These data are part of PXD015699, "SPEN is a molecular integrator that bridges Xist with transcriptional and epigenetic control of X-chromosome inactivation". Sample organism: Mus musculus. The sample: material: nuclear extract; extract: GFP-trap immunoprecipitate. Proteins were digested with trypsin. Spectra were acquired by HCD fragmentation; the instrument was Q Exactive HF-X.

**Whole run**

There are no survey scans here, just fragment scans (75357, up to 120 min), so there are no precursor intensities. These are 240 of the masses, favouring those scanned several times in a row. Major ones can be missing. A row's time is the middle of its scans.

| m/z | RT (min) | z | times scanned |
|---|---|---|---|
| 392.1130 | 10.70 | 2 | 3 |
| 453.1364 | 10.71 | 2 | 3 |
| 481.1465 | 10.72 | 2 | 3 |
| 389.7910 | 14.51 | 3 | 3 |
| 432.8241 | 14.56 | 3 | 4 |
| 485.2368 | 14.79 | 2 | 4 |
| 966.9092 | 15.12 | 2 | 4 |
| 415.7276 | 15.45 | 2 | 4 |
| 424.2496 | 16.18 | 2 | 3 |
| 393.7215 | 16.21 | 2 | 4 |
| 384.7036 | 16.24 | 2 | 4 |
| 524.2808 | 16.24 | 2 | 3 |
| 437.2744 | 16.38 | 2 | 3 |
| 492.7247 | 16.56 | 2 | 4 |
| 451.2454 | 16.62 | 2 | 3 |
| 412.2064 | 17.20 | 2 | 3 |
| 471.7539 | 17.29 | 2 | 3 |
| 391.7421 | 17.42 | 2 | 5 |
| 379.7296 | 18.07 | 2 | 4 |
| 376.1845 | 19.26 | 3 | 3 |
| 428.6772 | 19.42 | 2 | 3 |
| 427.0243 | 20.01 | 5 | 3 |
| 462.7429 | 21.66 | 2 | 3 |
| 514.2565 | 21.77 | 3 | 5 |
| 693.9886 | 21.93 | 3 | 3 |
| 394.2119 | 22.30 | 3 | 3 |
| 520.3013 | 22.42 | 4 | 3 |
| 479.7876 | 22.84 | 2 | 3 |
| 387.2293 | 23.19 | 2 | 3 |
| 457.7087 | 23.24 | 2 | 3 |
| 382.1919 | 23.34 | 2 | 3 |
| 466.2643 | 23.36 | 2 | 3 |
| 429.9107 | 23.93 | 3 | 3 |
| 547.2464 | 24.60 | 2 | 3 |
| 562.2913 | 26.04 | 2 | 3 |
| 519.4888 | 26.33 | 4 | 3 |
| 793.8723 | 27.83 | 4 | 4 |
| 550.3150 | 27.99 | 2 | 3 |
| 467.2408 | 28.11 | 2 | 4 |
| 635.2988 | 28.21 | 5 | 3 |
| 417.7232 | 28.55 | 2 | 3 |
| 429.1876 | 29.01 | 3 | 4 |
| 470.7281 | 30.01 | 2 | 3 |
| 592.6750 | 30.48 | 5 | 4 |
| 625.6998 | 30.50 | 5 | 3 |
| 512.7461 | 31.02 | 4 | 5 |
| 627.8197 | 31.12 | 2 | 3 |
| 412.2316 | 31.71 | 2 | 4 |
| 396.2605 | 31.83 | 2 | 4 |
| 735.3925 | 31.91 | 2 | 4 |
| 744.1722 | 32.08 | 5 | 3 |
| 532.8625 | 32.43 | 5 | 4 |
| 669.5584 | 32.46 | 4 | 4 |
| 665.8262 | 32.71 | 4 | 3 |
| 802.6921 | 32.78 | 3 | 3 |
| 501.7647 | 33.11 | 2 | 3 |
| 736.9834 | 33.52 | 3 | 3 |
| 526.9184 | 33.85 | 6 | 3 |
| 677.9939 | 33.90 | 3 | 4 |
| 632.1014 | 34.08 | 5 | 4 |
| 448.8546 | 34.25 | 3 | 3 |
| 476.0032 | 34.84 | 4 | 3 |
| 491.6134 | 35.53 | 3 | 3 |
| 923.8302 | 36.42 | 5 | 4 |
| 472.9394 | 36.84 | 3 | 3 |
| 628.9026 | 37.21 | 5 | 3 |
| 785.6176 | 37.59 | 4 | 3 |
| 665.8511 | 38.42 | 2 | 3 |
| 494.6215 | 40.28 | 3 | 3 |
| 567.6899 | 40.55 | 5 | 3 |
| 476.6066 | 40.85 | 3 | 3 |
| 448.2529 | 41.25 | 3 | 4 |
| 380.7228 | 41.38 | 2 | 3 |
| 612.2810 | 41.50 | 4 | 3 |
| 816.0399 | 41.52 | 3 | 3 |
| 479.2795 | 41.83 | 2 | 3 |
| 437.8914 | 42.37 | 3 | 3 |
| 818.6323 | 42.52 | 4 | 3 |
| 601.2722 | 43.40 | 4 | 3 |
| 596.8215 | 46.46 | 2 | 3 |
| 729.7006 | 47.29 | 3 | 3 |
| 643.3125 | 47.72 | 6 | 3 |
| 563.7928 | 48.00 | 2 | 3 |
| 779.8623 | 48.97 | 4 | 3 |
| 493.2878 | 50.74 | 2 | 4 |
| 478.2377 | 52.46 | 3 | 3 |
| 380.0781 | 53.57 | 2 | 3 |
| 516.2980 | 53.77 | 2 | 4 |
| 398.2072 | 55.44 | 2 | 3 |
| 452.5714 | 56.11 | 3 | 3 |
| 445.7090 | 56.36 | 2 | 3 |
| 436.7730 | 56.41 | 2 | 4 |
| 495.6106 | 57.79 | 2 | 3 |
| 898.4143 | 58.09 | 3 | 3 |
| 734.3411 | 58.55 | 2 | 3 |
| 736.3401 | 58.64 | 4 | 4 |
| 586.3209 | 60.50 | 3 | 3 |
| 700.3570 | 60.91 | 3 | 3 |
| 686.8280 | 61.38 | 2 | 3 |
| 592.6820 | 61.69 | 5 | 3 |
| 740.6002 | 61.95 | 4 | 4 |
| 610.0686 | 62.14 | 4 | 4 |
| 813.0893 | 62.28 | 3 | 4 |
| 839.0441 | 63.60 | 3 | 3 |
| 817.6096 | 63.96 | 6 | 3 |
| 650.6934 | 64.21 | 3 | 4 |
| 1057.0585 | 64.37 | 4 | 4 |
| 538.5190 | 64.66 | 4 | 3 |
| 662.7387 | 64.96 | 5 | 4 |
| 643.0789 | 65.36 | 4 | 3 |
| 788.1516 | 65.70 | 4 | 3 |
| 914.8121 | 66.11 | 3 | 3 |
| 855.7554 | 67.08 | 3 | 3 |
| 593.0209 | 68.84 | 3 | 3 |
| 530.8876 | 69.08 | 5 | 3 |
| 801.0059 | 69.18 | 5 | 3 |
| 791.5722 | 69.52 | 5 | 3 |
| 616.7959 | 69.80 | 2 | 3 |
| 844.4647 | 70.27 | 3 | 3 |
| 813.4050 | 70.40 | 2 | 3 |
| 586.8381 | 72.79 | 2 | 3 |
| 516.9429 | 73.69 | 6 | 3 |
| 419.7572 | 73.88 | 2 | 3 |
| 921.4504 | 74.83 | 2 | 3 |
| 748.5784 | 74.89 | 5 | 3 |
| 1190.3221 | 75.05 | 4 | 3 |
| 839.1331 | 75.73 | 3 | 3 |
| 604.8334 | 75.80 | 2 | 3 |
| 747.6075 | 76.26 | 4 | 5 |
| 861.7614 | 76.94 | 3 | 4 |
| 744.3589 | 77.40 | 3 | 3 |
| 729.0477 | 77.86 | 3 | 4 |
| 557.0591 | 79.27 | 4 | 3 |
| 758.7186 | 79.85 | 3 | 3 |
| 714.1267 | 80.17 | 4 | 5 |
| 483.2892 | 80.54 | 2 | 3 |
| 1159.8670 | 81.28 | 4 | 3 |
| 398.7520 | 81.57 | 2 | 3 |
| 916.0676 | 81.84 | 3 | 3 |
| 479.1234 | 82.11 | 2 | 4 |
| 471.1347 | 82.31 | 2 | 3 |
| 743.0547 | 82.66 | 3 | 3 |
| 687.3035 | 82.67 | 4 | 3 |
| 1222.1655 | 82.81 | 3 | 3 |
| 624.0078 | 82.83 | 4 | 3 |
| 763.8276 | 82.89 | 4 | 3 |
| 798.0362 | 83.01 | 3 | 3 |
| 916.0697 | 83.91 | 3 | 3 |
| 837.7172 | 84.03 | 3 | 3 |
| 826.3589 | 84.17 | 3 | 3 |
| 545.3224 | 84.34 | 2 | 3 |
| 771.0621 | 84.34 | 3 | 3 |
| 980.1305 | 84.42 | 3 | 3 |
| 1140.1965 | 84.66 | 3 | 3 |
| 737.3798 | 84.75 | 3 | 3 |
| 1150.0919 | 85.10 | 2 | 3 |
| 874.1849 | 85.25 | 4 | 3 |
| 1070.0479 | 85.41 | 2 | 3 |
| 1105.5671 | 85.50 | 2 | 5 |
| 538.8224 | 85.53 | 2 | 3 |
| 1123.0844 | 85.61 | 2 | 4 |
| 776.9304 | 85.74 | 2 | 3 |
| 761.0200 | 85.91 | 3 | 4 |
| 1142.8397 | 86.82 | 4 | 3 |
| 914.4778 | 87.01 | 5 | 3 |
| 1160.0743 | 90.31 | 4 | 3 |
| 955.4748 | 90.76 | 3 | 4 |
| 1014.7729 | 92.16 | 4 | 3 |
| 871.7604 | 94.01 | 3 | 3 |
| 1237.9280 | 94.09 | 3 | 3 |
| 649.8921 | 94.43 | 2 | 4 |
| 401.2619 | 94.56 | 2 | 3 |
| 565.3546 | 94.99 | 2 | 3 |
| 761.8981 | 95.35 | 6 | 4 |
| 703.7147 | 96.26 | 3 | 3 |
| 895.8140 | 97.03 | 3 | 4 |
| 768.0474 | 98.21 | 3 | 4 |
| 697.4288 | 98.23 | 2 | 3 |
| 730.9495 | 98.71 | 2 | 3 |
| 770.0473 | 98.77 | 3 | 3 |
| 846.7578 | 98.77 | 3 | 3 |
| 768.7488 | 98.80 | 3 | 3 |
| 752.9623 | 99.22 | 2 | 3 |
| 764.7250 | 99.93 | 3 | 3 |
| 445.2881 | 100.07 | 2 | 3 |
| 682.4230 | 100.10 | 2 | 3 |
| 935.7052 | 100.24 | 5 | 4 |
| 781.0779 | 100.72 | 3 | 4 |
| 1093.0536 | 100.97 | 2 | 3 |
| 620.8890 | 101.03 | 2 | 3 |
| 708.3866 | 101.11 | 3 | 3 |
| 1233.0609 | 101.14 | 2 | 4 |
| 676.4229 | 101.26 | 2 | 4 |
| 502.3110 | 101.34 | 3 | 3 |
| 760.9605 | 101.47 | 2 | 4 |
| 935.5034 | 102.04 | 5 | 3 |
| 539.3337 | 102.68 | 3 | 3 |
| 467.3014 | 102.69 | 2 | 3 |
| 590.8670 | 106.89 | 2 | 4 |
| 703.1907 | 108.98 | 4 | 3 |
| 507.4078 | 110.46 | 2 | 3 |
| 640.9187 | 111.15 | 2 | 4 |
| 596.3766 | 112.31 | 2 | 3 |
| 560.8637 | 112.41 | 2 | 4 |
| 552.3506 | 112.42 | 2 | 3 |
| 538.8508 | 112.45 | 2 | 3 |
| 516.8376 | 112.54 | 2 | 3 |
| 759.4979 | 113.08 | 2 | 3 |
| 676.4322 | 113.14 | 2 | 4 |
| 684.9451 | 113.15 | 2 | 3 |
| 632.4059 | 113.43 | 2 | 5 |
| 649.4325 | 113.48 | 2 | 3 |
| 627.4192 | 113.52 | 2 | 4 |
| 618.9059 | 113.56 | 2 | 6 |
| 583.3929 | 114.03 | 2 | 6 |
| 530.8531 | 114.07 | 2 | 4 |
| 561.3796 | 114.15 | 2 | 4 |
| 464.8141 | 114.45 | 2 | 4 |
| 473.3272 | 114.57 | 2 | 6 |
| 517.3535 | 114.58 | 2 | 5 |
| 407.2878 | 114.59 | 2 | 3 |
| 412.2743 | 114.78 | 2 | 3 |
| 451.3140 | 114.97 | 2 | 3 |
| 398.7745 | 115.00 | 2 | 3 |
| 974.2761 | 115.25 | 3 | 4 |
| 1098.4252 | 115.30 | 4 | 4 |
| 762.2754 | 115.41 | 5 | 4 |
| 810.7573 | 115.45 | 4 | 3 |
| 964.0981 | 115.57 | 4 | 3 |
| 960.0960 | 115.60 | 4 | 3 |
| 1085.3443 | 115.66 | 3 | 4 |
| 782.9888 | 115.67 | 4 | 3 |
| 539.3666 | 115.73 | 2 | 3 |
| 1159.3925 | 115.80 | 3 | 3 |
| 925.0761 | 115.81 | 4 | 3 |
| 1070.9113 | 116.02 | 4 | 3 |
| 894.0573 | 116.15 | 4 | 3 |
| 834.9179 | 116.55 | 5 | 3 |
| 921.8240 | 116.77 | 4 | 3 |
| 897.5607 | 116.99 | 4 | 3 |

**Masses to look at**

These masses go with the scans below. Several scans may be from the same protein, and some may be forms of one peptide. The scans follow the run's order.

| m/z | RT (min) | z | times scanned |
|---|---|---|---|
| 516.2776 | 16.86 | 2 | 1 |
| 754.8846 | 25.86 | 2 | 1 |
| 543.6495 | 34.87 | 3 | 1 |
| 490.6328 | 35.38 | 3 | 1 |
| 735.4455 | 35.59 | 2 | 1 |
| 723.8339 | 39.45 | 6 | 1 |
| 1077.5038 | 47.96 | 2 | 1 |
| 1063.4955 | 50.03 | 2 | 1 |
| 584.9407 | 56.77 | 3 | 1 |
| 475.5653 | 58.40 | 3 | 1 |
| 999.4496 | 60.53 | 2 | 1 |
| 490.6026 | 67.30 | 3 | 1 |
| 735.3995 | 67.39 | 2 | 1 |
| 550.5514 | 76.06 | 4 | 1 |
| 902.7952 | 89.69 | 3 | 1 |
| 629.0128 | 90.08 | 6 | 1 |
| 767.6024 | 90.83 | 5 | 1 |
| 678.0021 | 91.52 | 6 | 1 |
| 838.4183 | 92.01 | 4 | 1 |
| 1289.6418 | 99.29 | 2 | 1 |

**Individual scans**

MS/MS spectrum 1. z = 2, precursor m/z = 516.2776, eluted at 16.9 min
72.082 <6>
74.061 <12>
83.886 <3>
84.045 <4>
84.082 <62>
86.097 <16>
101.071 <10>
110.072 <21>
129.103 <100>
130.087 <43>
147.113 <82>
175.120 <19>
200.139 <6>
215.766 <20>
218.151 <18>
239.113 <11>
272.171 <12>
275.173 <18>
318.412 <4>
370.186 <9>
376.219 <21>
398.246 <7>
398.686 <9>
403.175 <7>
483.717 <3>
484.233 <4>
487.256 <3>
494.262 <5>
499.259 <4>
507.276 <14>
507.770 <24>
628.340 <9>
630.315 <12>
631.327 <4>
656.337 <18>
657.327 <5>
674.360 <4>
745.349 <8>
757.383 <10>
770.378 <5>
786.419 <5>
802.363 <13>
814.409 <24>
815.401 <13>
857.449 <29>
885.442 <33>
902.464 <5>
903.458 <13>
Possible identities: {"RLQEETGAK": 0.99}
From: KH domain-containing, RNA-binding, signal transduction-associated protein 1 (Khdrbs1, Q60749) (or a close relative)
Peak assignments: 129.103 (y1-H2O), 147.113 (y1), 84.082 (imm K-NH3), 130.087 (y1-NH3), 885.442 (b8), 857.449 (y8-H2O), 507.770 (p-NH3++), 814.409 (b7), 376.219 (y4), 275.173 (y3), 656.337 (b5), 218.151 (y2), 86.097 (imm L/I), 507.276 (p-H2O++), 74.061 (imm T), 757.383 (b6), 101.071 (imm Q), 628.340 (a5), 370.186 (b6-H2O++), 745.349 (y7-NH3), 398.246 (b3), 200.139 (y2-H2O), 84.045 (imm E-H2O), 487.256 (y5-H2O)

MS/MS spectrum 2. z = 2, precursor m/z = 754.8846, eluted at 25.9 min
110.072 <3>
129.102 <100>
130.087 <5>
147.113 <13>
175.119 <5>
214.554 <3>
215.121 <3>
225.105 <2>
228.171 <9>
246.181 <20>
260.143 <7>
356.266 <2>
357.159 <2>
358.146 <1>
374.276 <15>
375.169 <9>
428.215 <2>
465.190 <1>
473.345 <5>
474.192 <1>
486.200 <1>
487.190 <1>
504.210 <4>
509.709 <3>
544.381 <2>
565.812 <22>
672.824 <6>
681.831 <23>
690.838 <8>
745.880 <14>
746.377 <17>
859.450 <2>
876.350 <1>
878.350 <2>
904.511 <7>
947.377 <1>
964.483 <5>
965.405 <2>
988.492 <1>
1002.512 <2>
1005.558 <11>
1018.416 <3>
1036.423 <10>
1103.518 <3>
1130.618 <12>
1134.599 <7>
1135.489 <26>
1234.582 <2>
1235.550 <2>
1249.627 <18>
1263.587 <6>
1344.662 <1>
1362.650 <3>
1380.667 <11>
Possible identities: {"KMDETDASSAVKVK": 0.99}
From: TAR DNA-binding protein 43 (Tardbp, Q921F2)
Peak assignments: 129.102 (y1-H2O), 1135.489 (b11), 681.831 (b13++), 246.181 (y2), 1249.627 (y12), 746.377 (p-NH3++), 374.276 (y3), 745.880 (p-H2O++), 147.113 (y1), 1380.667 (y13), 1005.558 (y10), 1036.423 (b10), 228.171 (y2-H2O), 375.169 (b3), 690.838 (y13++), 1134.599 (y11), 904.511 (y9), 260.143 (b2), 672.824 (b13-H2O++), 1263.587 (b12), 473.345 (y4), 130.087 (y1-NH3), 504.210 (b4), 1362.650 (b13), 509.709 (b10-H2O++), 1018.416 (b10-H2O), 878.350 (b8), 357.159 (b3-H2O), 356.266 (y3-H2O), 544.381 (y5), 486.200 (b4-H2O), 947.377 (b9-H2O), 358.146 (b3-NH3), 474.192 (b9-H2O++), 487.190 (b4-NH3)

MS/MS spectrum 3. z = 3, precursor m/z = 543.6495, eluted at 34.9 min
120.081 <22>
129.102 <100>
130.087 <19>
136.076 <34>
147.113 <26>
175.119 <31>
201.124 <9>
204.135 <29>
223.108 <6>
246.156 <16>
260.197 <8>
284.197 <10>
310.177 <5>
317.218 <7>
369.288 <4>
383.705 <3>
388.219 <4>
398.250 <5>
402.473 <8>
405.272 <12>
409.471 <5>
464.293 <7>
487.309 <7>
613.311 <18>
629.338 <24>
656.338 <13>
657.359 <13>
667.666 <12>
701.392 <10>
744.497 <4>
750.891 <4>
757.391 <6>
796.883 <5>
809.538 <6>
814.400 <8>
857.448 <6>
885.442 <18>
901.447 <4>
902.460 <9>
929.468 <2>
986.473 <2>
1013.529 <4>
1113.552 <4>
Against scan 1, the neutral mass is about 597.39 Da heavier. Shared peaks include scan 1's b3, b5, b6, b7, b8 and y1.
Possible identities: {"RLQEETGAKISVLGK": 0.99}
From: KH domain-containing, RNA-binding, signal transduction-associated protein 1 (Khdrbs1, Q60749)
Peak assignments: 129.102 (y1-H2O), 204.135 (y2), 147.113 (y1), 130.087 (y1-NH3), 885.442 (b8), 656.338 (b5), 814.400 (b7), 317.218 (y3), 487.309 (y10++), 857.448 (a8), 757.391 (b6), 398.250 (b3), 744.497 (y7), 1013.529 (b9)

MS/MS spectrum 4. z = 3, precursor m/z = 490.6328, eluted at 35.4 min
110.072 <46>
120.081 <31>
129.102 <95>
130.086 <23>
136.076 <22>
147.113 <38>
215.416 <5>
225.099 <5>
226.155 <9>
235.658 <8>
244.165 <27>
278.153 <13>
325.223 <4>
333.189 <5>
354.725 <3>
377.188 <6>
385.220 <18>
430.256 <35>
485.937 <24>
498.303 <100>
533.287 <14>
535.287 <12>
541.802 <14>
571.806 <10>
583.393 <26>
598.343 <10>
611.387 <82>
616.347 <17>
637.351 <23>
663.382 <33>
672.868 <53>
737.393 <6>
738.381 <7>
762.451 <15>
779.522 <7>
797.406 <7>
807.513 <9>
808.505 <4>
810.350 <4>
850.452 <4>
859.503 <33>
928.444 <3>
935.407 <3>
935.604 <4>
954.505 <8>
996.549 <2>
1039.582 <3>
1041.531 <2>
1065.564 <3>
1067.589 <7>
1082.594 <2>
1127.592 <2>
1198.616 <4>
Possible identities: {"ERVLIPVKQYPK": 0.99}
From: KH domain-containing, RNA-binding, signal transduction-associated protein 1 (Khdrbs1, Q60749) (or a close relative)
Peak assignments: 498.303 (b4), 129.102 (y1-H2O), 611.387 (b5), 147.113 (y1), 430.256 (y7++), 663.382 (y5), 859.503 (y7), 244.165 (y2), 583.393 (a5), 130.086 (y1-NH3), 136.076 (imm Y), 385.220 (b3), 616.347 (int PVKQY), 762.451 (y6), 535.287 (y4), 226.155 (y2-H2O), 807.513 (b7), 325.223 (int PVK), 935.604 (b8), 354.725 (b6++)

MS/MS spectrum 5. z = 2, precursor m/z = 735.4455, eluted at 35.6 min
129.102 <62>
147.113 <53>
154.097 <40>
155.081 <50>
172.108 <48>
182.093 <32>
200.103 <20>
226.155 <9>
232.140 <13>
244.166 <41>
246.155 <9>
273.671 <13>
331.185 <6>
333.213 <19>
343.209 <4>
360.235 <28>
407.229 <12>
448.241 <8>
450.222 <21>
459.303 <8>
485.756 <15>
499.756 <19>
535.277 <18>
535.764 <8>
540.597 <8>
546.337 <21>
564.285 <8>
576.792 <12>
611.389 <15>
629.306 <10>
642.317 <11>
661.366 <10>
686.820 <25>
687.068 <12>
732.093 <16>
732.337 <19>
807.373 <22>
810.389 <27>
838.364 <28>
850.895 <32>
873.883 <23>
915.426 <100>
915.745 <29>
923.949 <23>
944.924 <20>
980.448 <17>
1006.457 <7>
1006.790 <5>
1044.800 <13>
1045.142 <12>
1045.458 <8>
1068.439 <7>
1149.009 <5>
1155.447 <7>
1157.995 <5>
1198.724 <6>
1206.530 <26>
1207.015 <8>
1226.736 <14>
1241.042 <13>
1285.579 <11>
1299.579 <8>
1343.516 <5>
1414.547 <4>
The same neutral mass as scan 4, at another charge and at about the same time. The peaks in common include scan 4's b5, y1 and y2.
Possible identities: {"ERVLIPVKQYPK": 0.85}
From: KH domain-containing, RNA-binding, signal transduction-associated protein 1 (Khdrbs1, Q60749) (or a close relative)
Peak assignments: 129.102 (y1-H2O), 147.113 (y1), 244.166 (y2), 611.389 (b5), 1226.736 (b10), 407.229 (y3), 226.155 (y2-H2O), 459.303 (b8-H2O++), 1198.724 (a10)

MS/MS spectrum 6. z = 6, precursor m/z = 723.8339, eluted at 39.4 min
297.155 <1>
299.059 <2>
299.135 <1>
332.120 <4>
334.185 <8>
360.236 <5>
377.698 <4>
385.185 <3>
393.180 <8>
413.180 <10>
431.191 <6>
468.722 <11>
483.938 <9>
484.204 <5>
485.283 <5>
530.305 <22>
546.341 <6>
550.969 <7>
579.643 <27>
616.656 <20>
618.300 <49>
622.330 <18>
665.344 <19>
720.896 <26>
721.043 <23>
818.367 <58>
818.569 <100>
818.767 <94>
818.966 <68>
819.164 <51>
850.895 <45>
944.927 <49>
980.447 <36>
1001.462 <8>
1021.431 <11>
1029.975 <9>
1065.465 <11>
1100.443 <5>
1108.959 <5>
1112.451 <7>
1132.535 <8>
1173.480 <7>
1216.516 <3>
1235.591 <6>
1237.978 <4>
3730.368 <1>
Possible identities: unidentified

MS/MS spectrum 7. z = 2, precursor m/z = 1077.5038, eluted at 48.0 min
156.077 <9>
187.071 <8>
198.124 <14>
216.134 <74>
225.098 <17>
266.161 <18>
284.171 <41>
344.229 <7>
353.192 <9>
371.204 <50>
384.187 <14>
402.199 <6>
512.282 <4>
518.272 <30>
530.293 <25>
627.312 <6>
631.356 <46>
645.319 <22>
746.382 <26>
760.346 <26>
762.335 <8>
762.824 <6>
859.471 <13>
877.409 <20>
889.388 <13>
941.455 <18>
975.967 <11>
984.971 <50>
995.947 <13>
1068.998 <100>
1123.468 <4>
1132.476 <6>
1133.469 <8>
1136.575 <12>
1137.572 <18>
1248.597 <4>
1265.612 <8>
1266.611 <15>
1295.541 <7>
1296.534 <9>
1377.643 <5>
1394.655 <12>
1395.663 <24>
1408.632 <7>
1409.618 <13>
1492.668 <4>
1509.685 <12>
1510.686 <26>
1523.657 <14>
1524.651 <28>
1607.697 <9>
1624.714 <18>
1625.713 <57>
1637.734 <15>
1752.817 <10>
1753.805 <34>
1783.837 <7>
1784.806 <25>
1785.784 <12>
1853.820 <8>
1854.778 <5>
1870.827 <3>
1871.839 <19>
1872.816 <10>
Possible identities: {"GESKKDDEENYLDLFSHK": 0.99}
From: KH domain-containing, RNA-binding, signal transduction-associated protein 1 (Khdrbs1, Q60749)
Peak assignments: 1068.998 (p-NH3++), 216.134 (int SK), 371.204 (y3), 631.356 (y5), 284.171 (y2), 518.272 (y4), 760.346 (b7), 746.382 (y6), 530.293 (b5), 645.319 (b6), 1624.714 (y13), 266.161 (y2-H2O), 225.098 (int SH), 384.187 (b4-H2O), 198.124 (int SK-H2O), 1523.657 (b13), 995.947 (b17-NH3++), 859.471 (y7), 889.388 (b8), 1136.575 (y9), 1509.685 (y12), 1394.655 (y11), 975.967 (y16-NH3++), 1752.817 (y14), 353.192 (y3-H2O), 1296.534 (b11 13C), 1607.697 (y13-NH3), 1265.612 (y10), 187.071 (b2), 1853.820 (b16-NH3), 762.335 (b13++), 1408.632 (b12), 1295.541 (b11), 344.229 (int SKK), 402.199 (b4), 627.312 (b6-H2O), 1132.476 (b10), 1377.643 (y11-NH3), 512.282 (b5-H2O), 1248.597 (y10-NH3), 1492.668 (y12-NH3), 1870.827 (b16)

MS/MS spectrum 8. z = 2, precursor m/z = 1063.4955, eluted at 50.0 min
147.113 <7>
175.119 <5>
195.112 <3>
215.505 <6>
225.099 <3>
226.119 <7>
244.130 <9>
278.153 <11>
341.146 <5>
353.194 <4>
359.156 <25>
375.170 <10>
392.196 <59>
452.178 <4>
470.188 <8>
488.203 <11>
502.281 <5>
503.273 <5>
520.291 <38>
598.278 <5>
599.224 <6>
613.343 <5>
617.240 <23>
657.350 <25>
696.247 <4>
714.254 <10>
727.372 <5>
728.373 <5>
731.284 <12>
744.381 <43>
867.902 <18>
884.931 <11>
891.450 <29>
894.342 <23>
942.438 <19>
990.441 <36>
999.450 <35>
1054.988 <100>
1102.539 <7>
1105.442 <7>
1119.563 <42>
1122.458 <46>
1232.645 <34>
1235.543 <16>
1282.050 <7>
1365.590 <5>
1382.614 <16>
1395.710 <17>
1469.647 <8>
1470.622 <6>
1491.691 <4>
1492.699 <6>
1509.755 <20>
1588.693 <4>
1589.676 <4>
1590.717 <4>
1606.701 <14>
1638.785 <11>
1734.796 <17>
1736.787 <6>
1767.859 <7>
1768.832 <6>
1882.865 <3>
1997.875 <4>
Possible identities: {"KDDEENYLDLFSHKNMK": 0.99}
From: KH domain-containing, RNA-binding, signal transduction-associated protein 1 (Khdrbs1, Q60749)
Peak assignments: 1054.988 (p-NH3++), 392.196 (y3), 1122.458 (b9), 744.381 (y6), 1119.563 (y9), 520.291 (y4), 990.441 (b16++), 999.450 (y16++), 1232.645 (y10), 891.450 (y7), 359.156 (b3), 657.350 (y5), 894.342 (b7), 617.240 (b5), 1509.755 (y12), 867.902 (b14++), 1395.710 (y11), 1734.796 (b14), 1382.614 (b11), 1235.543 (b10), 1606.701 (b13), 731.284 (b6), 488.203 (b4), 1638.785 (y13), 278.153 (y2), 714.254 (b6-NH3), 375.170 (y3-NH3), 244.130 (b2), 470.188 (b4-H2O), 1469.647 (b12), 147.113 (y1), 226.119 (b2-H2O), 1102.539 (y9-NH3), 341.146 (b3-H2O), 502.281 (y4-H2O), 1365.590 (b11-NH3), 353.194 (int SHK), 1997.875 (y16), 1589.676 (b13-NH3), 1588.693 (b13-H2O), 225.099 (int SH), 1882.865 (y15)

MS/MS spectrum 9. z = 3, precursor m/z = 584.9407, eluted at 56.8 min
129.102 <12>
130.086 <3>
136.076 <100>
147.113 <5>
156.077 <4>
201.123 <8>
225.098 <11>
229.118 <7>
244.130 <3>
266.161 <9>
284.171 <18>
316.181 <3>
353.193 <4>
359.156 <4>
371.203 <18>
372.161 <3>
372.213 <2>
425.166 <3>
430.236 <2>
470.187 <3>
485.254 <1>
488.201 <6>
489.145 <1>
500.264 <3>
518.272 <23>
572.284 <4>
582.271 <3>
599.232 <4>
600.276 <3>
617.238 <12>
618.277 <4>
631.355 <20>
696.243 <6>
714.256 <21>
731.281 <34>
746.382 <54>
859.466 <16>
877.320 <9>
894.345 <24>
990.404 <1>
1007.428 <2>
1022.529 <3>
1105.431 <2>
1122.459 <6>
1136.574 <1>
Relative to scan 8, the neutral mass is about 373.18 Da lighter. Shared peaks include that scan's b2, b3, b4, b5, b6, b7, b9 and y1. Shifted by that mass: scan 8's y5 to 284.171 (y2 here), y6 to 371.203 (y3 here), y7 to 518.272 (y4 here), y9 to 746.382 (y6 here), y10 to 859.466 (y7 here).
Possible identities: {"KDDEENYLDLFSHK": 0.99}
From: KH domain-containing, RNA-binding, signal transduction-associated protein 1 (Khdrbs1, Q60749)
Peak assignments: 136.076 (imm Y), 746.382 (y6), 731.281 (b6), 894.345 (b7), 518.272 (y4), 714.256 (b6-NH3), 631.355 (y5), 284.171 (y2), 371.203 (y3), 859.466 (y7), 617.238 (b5), 129.102 (y1-H2O), 225.098 (int SH), 877.320 (b7-NH3), 266.161 (y2-H2O), 201.123 (int LD-CO), 229.118 (int LD), 488.201 (b4), 1122.459 (b9), 147.113 (y1), 599.232 (b5-H2O), 618.277 (b10++), 353.193 (y3-H2O), 359.156 (b3), 244.130 (b2), 470.187 (b4-H2O), 500.264 (y4-H2O), 1022.529 (y8), 316.181 (y5++), 130.086 (y1-NH3), 1105.431 (b9-NH3), 430.236 (y7++), 1007.428 (b8), 485.254 (int LFSH), 489.145 (int DDEE), 990.404 (b8-NH3), 1136.574 (y9)

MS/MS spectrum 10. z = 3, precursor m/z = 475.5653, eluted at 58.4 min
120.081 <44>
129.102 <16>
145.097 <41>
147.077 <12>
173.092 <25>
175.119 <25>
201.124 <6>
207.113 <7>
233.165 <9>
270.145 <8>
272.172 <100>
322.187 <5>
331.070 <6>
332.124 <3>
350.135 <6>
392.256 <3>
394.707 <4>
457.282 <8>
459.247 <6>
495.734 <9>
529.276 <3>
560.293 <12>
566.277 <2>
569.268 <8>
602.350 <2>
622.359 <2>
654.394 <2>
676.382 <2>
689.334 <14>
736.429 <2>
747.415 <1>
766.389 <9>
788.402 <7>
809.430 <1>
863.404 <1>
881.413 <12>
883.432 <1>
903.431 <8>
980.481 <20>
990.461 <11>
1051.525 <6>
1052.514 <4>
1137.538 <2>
Possible identities: {"SSIFSDVETHFR": 0.99}
From: Zinc finger protein 280C (Znf280c, Q6P3Y5)
Peak assignments: 120.081 (imm F), 175.119 (y1), 689.334 (y5), 560.293 (y4), 147.077 (a2), 990.461 (y8), 495.734 (y8++), 569.268 (y9++), 270.145 (b3-H2O), 903.431 (y7), 788.402 (y6), 350.135 (int FSD), 459.247 (y3), 322.187 (y2), 394.707 (y6++), 332.124 (int FSD-H2O), 1137.538 (y9)

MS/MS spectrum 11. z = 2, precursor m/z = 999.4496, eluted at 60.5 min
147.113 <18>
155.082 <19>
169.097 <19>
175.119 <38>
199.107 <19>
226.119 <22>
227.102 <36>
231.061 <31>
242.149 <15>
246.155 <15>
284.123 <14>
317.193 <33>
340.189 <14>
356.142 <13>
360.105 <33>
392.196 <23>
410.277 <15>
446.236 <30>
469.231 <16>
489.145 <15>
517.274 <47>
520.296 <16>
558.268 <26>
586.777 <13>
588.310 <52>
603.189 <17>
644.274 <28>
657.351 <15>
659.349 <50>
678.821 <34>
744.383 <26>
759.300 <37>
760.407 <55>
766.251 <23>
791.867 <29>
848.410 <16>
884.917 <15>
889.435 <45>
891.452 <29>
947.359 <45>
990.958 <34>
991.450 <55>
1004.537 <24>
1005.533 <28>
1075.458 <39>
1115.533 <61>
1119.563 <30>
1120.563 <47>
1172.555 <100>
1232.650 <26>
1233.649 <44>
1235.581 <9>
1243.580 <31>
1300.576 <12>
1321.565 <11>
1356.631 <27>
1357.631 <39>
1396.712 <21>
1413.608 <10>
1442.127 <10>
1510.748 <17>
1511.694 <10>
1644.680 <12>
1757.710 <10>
Relative to scan 8, this peptide measures about 128.09 Da lighter. The peaks in common include scan 8's y1, y3, y4, y5, y6, y7, y9 and y10. Moved by the same mass: that scan's b3 to 231.061 (b2 here), b4 to 360.105 (b3 here), b5 to 489.145 (b4 here), b6 to 603.189 (b5 here), b7 to 766.251 (b6 here).
Possible identities: {"DDEENYLDLFSHKNMK": 0.99}
From: KH domain-containing, RNA-binding, signal transduction-associated protein 1 (Khdrbs1, Q60749)
Peak assignments: 360.105 (b3), 231.061 (b2), 1119.563 (y9), 891.452 (y7), 1005.533 (y8 13C), 744.383 (y6), 1232.650 (y10), 1004.537 (y8), 392.196 (y3), 766.251 (b6), 147.113 (y1), 603.189 (b5), 520.296 (y4), 489.145 (b4), 657.351 (y5)

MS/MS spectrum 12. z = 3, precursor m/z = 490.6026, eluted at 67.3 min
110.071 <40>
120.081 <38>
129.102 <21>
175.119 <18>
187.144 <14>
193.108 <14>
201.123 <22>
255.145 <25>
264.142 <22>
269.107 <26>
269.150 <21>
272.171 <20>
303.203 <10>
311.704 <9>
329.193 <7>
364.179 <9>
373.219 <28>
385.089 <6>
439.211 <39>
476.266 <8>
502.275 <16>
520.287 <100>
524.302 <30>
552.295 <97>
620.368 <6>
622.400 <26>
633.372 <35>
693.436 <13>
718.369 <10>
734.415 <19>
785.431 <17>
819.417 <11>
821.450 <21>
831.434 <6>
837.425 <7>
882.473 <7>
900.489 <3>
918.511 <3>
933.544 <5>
Possible identities: {"HMLGLPSTLFTPR": 0.99}
From: Dual specificity mitogen-activated protein kinase kinase 7 (Map2k7, Q8CE90)
Peak assignments: 520.287 (y4), 552.295 (b5), 110.071 (imm H), 439.211 (b4), 120.081 (imm F), 633.372 (y5), 524.302 (a5), 373.219 (y3), 269.107 (b2), 255.145 (y2-NH3), 821.450 (y7), 272.171 (y2), 734.415 (y6), 175.119 (y1), 502.275 (y4-H2O), 819.417 (b8-H2O), 718.369 (b7-H2O), 364.179 (b3-H2O), 837.425 (b8), 900.489 (y8-H2O), 918.511 (y8)

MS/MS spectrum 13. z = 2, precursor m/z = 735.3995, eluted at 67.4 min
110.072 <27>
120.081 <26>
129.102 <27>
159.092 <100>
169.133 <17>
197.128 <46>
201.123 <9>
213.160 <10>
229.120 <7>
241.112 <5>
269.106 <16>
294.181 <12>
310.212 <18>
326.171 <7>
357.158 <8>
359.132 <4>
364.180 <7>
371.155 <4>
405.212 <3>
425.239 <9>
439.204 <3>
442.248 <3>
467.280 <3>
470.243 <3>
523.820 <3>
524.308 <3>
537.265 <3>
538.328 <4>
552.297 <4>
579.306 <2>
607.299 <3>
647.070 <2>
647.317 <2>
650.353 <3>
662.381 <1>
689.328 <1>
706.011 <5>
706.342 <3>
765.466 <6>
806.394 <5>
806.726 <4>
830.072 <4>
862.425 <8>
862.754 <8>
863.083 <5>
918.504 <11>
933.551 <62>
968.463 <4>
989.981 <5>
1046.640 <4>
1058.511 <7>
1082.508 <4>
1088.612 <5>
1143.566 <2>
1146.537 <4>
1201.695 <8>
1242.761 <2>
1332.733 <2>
The same neutral mass as scan 12, at another charge and at about the same time. The peaks in common include that scan's b2, b5 and y8.
Possible identities: {"HMLGLPSTLFTPR": 0.90}
From: Dual specificity mitogen-activated protein kinase kinase 7 (Map2k7, Q8CE90)
Peak assignments: 110.072 (imm H), 120.081 (imm F), 269.106 (b2), 918.504 (y8), 1201.695 (y11), 364.180 (b3-H2O), 241.112 (a2), 1088.612 (y10), 552.297 (b5), 1332.733 (y12)

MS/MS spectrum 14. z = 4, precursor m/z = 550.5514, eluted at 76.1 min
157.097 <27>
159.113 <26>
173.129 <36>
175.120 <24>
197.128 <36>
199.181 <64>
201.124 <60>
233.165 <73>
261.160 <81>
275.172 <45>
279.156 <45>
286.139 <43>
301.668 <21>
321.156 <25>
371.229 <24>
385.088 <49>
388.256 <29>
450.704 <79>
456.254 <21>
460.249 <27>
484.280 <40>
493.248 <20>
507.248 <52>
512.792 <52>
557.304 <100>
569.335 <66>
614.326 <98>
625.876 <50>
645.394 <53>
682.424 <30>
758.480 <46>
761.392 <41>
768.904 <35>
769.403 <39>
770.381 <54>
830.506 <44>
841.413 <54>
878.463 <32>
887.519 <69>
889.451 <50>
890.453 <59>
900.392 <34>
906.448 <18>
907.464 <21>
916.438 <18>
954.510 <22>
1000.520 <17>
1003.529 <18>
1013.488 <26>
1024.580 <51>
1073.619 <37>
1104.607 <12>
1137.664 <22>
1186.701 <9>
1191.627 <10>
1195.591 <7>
Possible identities: {"PSFTHAMQLLSVEIEKIQK": 0.99}
From: KH domain-containing, RNA-binding, signal transduction-associated protein 1 (Khdrbs1, Q60749)
Peak assignments: 450.704 (b8++), 887.519 (y7), 645.394 (y5), 507.248 (b9++), 758.480 (y6), 275.172 (y2), 769.403 (b14-H2O++ 13C), 1073.619 (y9), 768.904 (b14-H2O++), 388.256 (y3), 157.097 (a2), 1013.488 (b9), 321.156 (b6++), 371.229 (y3-NH3), 954.510 (b17-NH3++), 1186.701 (y10), 1195.591 (b11-H2O)

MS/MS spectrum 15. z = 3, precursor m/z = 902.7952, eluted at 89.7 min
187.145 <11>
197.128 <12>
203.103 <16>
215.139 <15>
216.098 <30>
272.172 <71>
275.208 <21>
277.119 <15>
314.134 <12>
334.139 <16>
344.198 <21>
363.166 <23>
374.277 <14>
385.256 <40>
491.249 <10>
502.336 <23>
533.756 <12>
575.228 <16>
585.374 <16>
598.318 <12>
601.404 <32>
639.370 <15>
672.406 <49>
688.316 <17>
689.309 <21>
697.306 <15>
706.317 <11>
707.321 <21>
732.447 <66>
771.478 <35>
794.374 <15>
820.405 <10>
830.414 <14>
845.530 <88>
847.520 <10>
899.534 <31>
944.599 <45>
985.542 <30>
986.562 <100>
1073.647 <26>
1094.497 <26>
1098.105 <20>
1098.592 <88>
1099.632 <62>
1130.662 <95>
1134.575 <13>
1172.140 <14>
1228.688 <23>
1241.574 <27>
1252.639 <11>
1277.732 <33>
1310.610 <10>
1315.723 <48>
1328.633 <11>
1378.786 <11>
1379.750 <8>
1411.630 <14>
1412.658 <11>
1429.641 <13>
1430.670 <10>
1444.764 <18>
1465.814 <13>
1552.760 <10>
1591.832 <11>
Possible identities: {"TTEQDLKDYFSTFGEVLMVQVKK": 0.99}
From: TAR DNA-binding protein 43 (Tardbp, Q921F2)
Peak assignments: 1130.662 (y10), 845.530 (y7), 732.447 (y6), 944.599 (y8), 1277.732 (y11), 601.404 (y5), 1241.574 (b10), 1073.647 (y9), 1094.497 (b9), 502.336 (y4), 275.208 (y2), 688.316 (b6), 203.103 (b2), 575.228 (b5), 334.139 (int FGE), 639.370 (y11++), 1411.630 (b12-H2O), 374.277 (y3), 1429.641 (b12), 1465.814 (y13), 314.134 (b3-H2O), 1252.639 (y21++), 706.317 (b12-H2O++), 1378.786 (y12)
Apparently also in the isolation window: LTFESELSQVSSIIPR (2+, m/z 903.49): 215.139 (b2), 272.172 (y2), 385.256 (y3), 491.249 (b4), 585.374 (y5), 672.406 (y6), 707.321 (b6), 771.478 (y7), 899.534 (y8), 986.562 (y9), 1134.575 (b10), 1228.688 (y11), 1315.723 (y12), 1444.764 (y13), 1591.832 (y14)

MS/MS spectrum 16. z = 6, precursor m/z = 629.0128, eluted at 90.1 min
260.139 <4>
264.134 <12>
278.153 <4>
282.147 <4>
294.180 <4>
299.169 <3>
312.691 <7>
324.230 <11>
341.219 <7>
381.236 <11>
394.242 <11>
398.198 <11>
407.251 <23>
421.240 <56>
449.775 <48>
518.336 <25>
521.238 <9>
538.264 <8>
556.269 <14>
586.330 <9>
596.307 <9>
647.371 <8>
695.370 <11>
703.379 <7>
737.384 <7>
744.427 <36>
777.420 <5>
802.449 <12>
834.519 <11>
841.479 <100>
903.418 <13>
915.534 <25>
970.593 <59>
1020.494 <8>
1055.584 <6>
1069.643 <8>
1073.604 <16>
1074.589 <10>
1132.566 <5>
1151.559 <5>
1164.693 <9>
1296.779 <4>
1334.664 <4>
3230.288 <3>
Possible identities: {"ASPATQPPPLLPPSTPGPDATVVGSAPTPLLPPSATAAVK": 0.60}
From: KH domain-containing, RNA-binding, signal transduction-associated protein 1 (Khdrbs1, Q60749), if the peptide is right
Peak assignments: 841.479 (y9), 421.240 (y9++), 744.427 (y8), 518.336 (int PPPLL), 1073.604 (b11), 556.269 (b6), 324.230 (int PLL), 1164.693 (y12), 647.371 (y7), 538.264 (b6-H2O), 1055.584 (b11-H2O)

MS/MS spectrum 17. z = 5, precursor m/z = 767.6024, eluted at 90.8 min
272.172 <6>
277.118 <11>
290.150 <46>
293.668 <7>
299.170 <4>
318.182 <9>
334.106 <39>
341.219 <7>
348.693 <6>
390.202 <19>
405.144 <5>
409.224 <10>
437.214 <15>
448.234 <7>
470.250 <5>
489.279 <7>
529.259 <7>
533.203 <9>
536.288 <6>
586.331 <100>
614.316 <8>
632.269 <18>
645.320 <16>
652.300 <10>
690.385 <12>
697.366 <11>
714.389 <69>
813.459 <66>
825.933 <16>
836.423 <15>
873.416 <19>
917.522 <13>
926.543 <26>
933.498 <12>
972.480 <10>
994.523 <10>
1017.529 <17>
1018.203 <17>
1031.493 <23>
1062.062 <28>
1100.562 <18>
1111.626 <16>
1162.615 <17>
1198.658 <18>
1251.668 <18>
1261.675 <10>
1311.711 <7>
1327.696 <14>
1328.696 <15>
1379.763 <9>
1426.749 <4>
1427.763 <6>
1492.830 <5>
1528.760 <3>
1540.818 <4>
Possible identities: {"AFAFVTFADDKVAQSLCGEDLIIKGISVHISNAEPK": 0.90}
From: TAR DNA-binding protein 43 (Tardbp, Q921F2)
Peak assignments: 290.150 (b3), 1062.062 (y20++), 1251.668 (y12), 1017.529 (y29+++), 645.320 (y6), 437.214 (b4), 917.522 (y17++), 690.385 (y13++), 409.224 (a4), 994.523 (y9), 1261.675 (y24++), 1379.763 (y13), 318.182 (int AFV), 448.234 (y8++), 536.288 (b5), 1492.830 (y14), 299.170 (int VAQ)

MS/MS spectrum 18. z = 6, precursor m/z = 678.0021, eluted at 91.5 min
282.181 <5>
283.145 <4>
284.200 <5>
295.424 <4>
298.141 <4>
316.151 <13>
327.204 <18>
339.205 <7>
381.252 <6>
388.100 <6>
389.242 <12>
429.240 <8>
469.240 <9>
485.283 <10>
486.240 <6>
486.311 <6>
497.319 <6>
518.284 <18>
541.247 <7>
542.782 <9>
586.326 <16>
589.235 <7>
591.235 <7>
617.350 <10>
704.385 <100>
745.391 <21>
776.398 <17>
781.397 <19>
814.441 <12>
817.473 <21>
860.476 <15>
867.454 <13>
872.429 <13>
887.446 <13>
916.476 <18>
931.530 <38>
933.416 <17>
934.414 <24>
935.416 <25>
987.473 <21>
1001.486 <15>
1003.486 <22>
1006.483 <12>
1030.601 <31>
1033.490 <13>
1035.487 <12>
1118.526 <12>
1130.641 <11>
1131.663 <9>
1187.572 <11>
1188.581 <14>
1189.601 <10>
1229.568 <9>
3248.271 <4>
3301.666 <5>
Possible identities: {"MEPENKYLPELMAEKDSLDPSFTHAMQLLSVEIEK": 0.60}
From: KH domain-containing, RNA-binding, signal transduction-associated protein 1 (Khdrbs1, Q60749), if the peptide is right
Peak assignments: 704.385 (y6), 1003.486 (b17++), 987.473 (b8-H2O), 817.473 (y7), 745.391 (int PENKYL), 518.284 (y4), 586.326 (y10-H2O++), 316.151 (int DSL), 814.441 (y14-H2O++), 389.242 (y3), 617.350 (y5), 469.240 (int PENK), 429.240 (int LSVE), 298.141 (int DSL-H2O)

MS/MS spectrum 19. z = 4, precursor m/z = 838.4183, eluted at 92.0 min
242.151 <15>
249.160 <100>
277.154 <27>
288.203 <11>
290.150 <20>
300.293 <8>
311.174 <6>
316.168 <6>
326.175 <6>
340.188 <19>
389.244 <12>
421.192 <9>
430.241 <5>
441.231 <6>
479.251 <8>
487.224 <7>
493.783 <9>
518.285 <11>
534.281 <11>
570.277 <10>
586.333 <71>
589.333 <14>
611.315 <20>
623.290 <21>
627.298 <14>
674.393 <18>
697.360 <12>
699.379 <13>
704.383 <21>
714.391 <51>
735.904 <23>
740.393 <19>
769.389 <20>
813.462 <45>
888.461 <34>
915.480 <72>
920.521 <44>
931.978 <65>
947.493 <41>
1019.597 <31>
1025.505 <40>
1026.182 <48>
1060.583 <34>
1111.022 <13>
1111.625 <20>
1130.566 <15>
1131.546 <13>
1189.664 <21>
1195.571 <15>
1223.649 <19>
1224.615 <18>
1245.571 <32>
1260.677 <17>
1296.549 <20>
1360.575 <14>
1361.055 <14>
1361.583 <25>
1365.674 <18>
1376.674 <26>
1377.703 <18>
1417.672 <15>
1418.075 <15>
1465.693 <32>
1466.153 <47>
Possible identities: {"YLPELM[Oxidation]AEKDSLDPSFTHAMQLLSVEIEK": 0.90}
From: KH domain-containing, RNA-binding, signal transduction-associated protein 1 (Khdrbs1, Q60749)
Peak assignments: 249.160 (a2), 915.480 (y16++), 586.333 (y10-H2O++), 1025.505 (y27+++), 277.154 (b2), 704.383 (y6), 1189.664 (y10), 769.389 (y27++++), 340.188 (int LPE), 1260.677 (y11), 1130.566 (y20++), 699.379 (y12++), 389.244 (y3), 518.285 (y4), 487.224 (int PELM[Oxidation]), 326.175 (int LDP)

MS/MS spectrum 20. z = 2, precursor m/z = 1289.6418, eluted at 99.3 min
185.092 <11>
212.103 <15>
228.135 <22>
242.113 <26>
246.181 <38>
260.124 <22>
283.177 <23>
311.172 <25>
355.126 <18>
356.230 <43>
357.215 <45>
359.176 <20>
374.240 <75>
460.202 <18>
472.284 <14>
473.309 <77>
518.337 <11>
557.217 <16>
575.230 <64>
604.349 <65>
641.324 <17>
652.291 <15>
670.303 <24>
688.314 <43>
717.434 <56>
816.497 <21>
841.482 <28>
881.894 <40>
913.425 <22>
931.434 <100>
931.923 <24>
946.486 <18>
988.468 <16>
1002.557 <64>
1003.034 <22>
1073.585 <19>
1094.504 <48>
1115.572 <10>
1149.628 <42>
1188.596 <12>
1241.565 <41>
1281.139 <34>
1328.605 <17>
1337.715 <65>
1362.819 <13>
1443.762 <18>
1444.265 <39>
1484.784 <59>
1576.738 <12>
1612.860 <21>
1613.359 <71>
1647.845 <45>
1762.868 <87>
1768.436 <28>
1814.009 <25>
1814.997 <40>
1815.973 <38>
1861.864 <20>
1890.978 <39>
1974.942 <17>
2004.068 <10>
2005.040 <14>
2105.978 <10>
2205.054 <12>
Relative to scan 15, this peptide measures about 128.09 Da lighter. Recurring here: scan 15's b5, b6, b9 and b10. Moved by the same mass: scan 15's y3 to 246.181 (y2 here), y4 to 374.240 (y3 here), y5 to 473.309 (y4 here), y6 to 604.349 (y5 here), y7 to 717.434 (y6 here).
Possible identities: {"TTEQDLKDYFSTFGEVLMVQVK": 0.99}
From: TAR DNA-binding protein 43 (Tardbp, Q921F2)
Peak assignments: 931.434 (b8), 1762.868 (y15), 473.309 (y4), 374.240 (y3), 1337.715 (y12), 604.349 (y5), 1002.557 (y9), 575.230 (b5), 1484.784 (y13), 717.434 (y6), 1094.504 (b9), 357.215 (y3-NH3), 1647.845 (y14), 356.230 (y3-H2O), 688.314 (b6), 1149.628 (y10), 1241.565 (b10), 881.894 (b15++), 1890.978 (y16), 246.181 (y2), 1281.139 (p-NH3++), 670.303 (b6-H2O), 913.425 (b8-H2O), 228.135 (int VQ), 816.497 (y7), 359.176 (int MVQ), 1861.864 (b16), 460.202 (b4), 1328.605 (b11), 1974.942 (b17), 557.217 (b5-H2O), 1188.596 (y20++), 1576.738 (b13), 2205.054 (b19), 185.092 (b2-H2O), 2105.978 (b18), 1115.572 (y19-NH3++), 2004.068 (y17)

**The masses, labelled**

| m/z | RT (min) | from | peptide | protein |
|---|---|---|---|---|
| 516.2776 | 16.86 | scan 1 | RLQEETGAK | Khdrbs1 (or a close relative) |
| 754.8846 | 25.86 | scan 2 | KMDETDASSAVKVK | Tardbp |
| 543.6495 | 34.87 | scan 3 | RLQEETGAKISVLGK | Khdrbs1 |
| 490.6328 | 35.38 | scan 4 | ERVLIPVKQYPK | Khdrbs1 (or a close relative) |
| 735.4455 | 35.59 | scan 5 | ERVLIPVKQYPK | Khdrbs1 (or a close relative) |
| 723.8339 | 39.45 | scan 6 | unlabelled | - |
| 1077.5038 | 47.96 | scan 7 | GESKKDDEENYLDLFSHK | Khdrbs1 |
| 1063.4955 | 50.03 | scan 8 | KDDEENYLDLFSHKNMK | Khdrbs1 |
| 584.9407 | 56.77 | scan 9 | KDDEENYLDLFSHK | Khdrbs1 |
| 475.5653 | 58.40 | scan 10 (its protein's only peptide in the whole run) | SSIFSDVETHFR | Znf280c (rests on one peptide) |
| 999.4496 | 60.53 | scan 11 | DDEENYLDLFSHKNMK | Khdrbs1 |
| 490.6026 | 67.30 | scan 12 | HMLGLPSTLFTPR | Map2k7 |
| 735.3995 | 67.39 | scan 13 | HMLGLPSTLFTPR | Map2k7 |
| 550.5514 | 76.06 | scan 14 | PSFTHAMQLLSVEIEKIQK | Khdrbs1 |
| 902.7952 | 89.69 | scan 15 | TTEQDLKDYFSTFGEVLMVQVKK | Tardbp |
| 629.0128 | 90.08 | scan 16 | ASPATQPPPLLPPSTPGPDATVVGSAPTPLLPPSATAAVK (uncertain) | Khdrbs1, if the peptide is right |
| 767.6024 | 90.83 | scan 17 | AFAFVTFADDKVAQSLCGEDLIIKGISVHISNAEPK | Tardbp |
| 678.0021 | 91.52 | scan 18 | MEPENKYLPELMAEKDSLDPSFTHAMQLLSVEIEK (uncertain) | Khdrbs1, if the peptide is right |
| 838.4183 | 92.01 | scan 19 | YLPELM[Oxidation]AEKDSLDPSFTHAMQLLSVEIEK | Khdrbs1 |
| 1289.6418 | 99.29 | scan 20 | TTEQDLKDYFSTFGEVLMVQVK | Tardbp |

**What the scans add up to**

- Scans 1, 3, 4, 5, 7, 8, 9, 11, 14 and 19: 9 peptides of KH domain-containing, RNA-binding, signal transduction-associated protein 1 (Khdrbs1, Q60749). These scans cover residues 103-155, 158-169 and 186-200 of its 443 residues. 2 of the peptides could also come from a close relative. Scans 16 and 18 may belong here too.
- Scans 2, 15, 17 and 20: 4 peptides of TAR DNA-binding protein 43 (Tardbp, Q921F2). These scans cover residues 84-97, 115-137 and 228-263 of its 414 residues.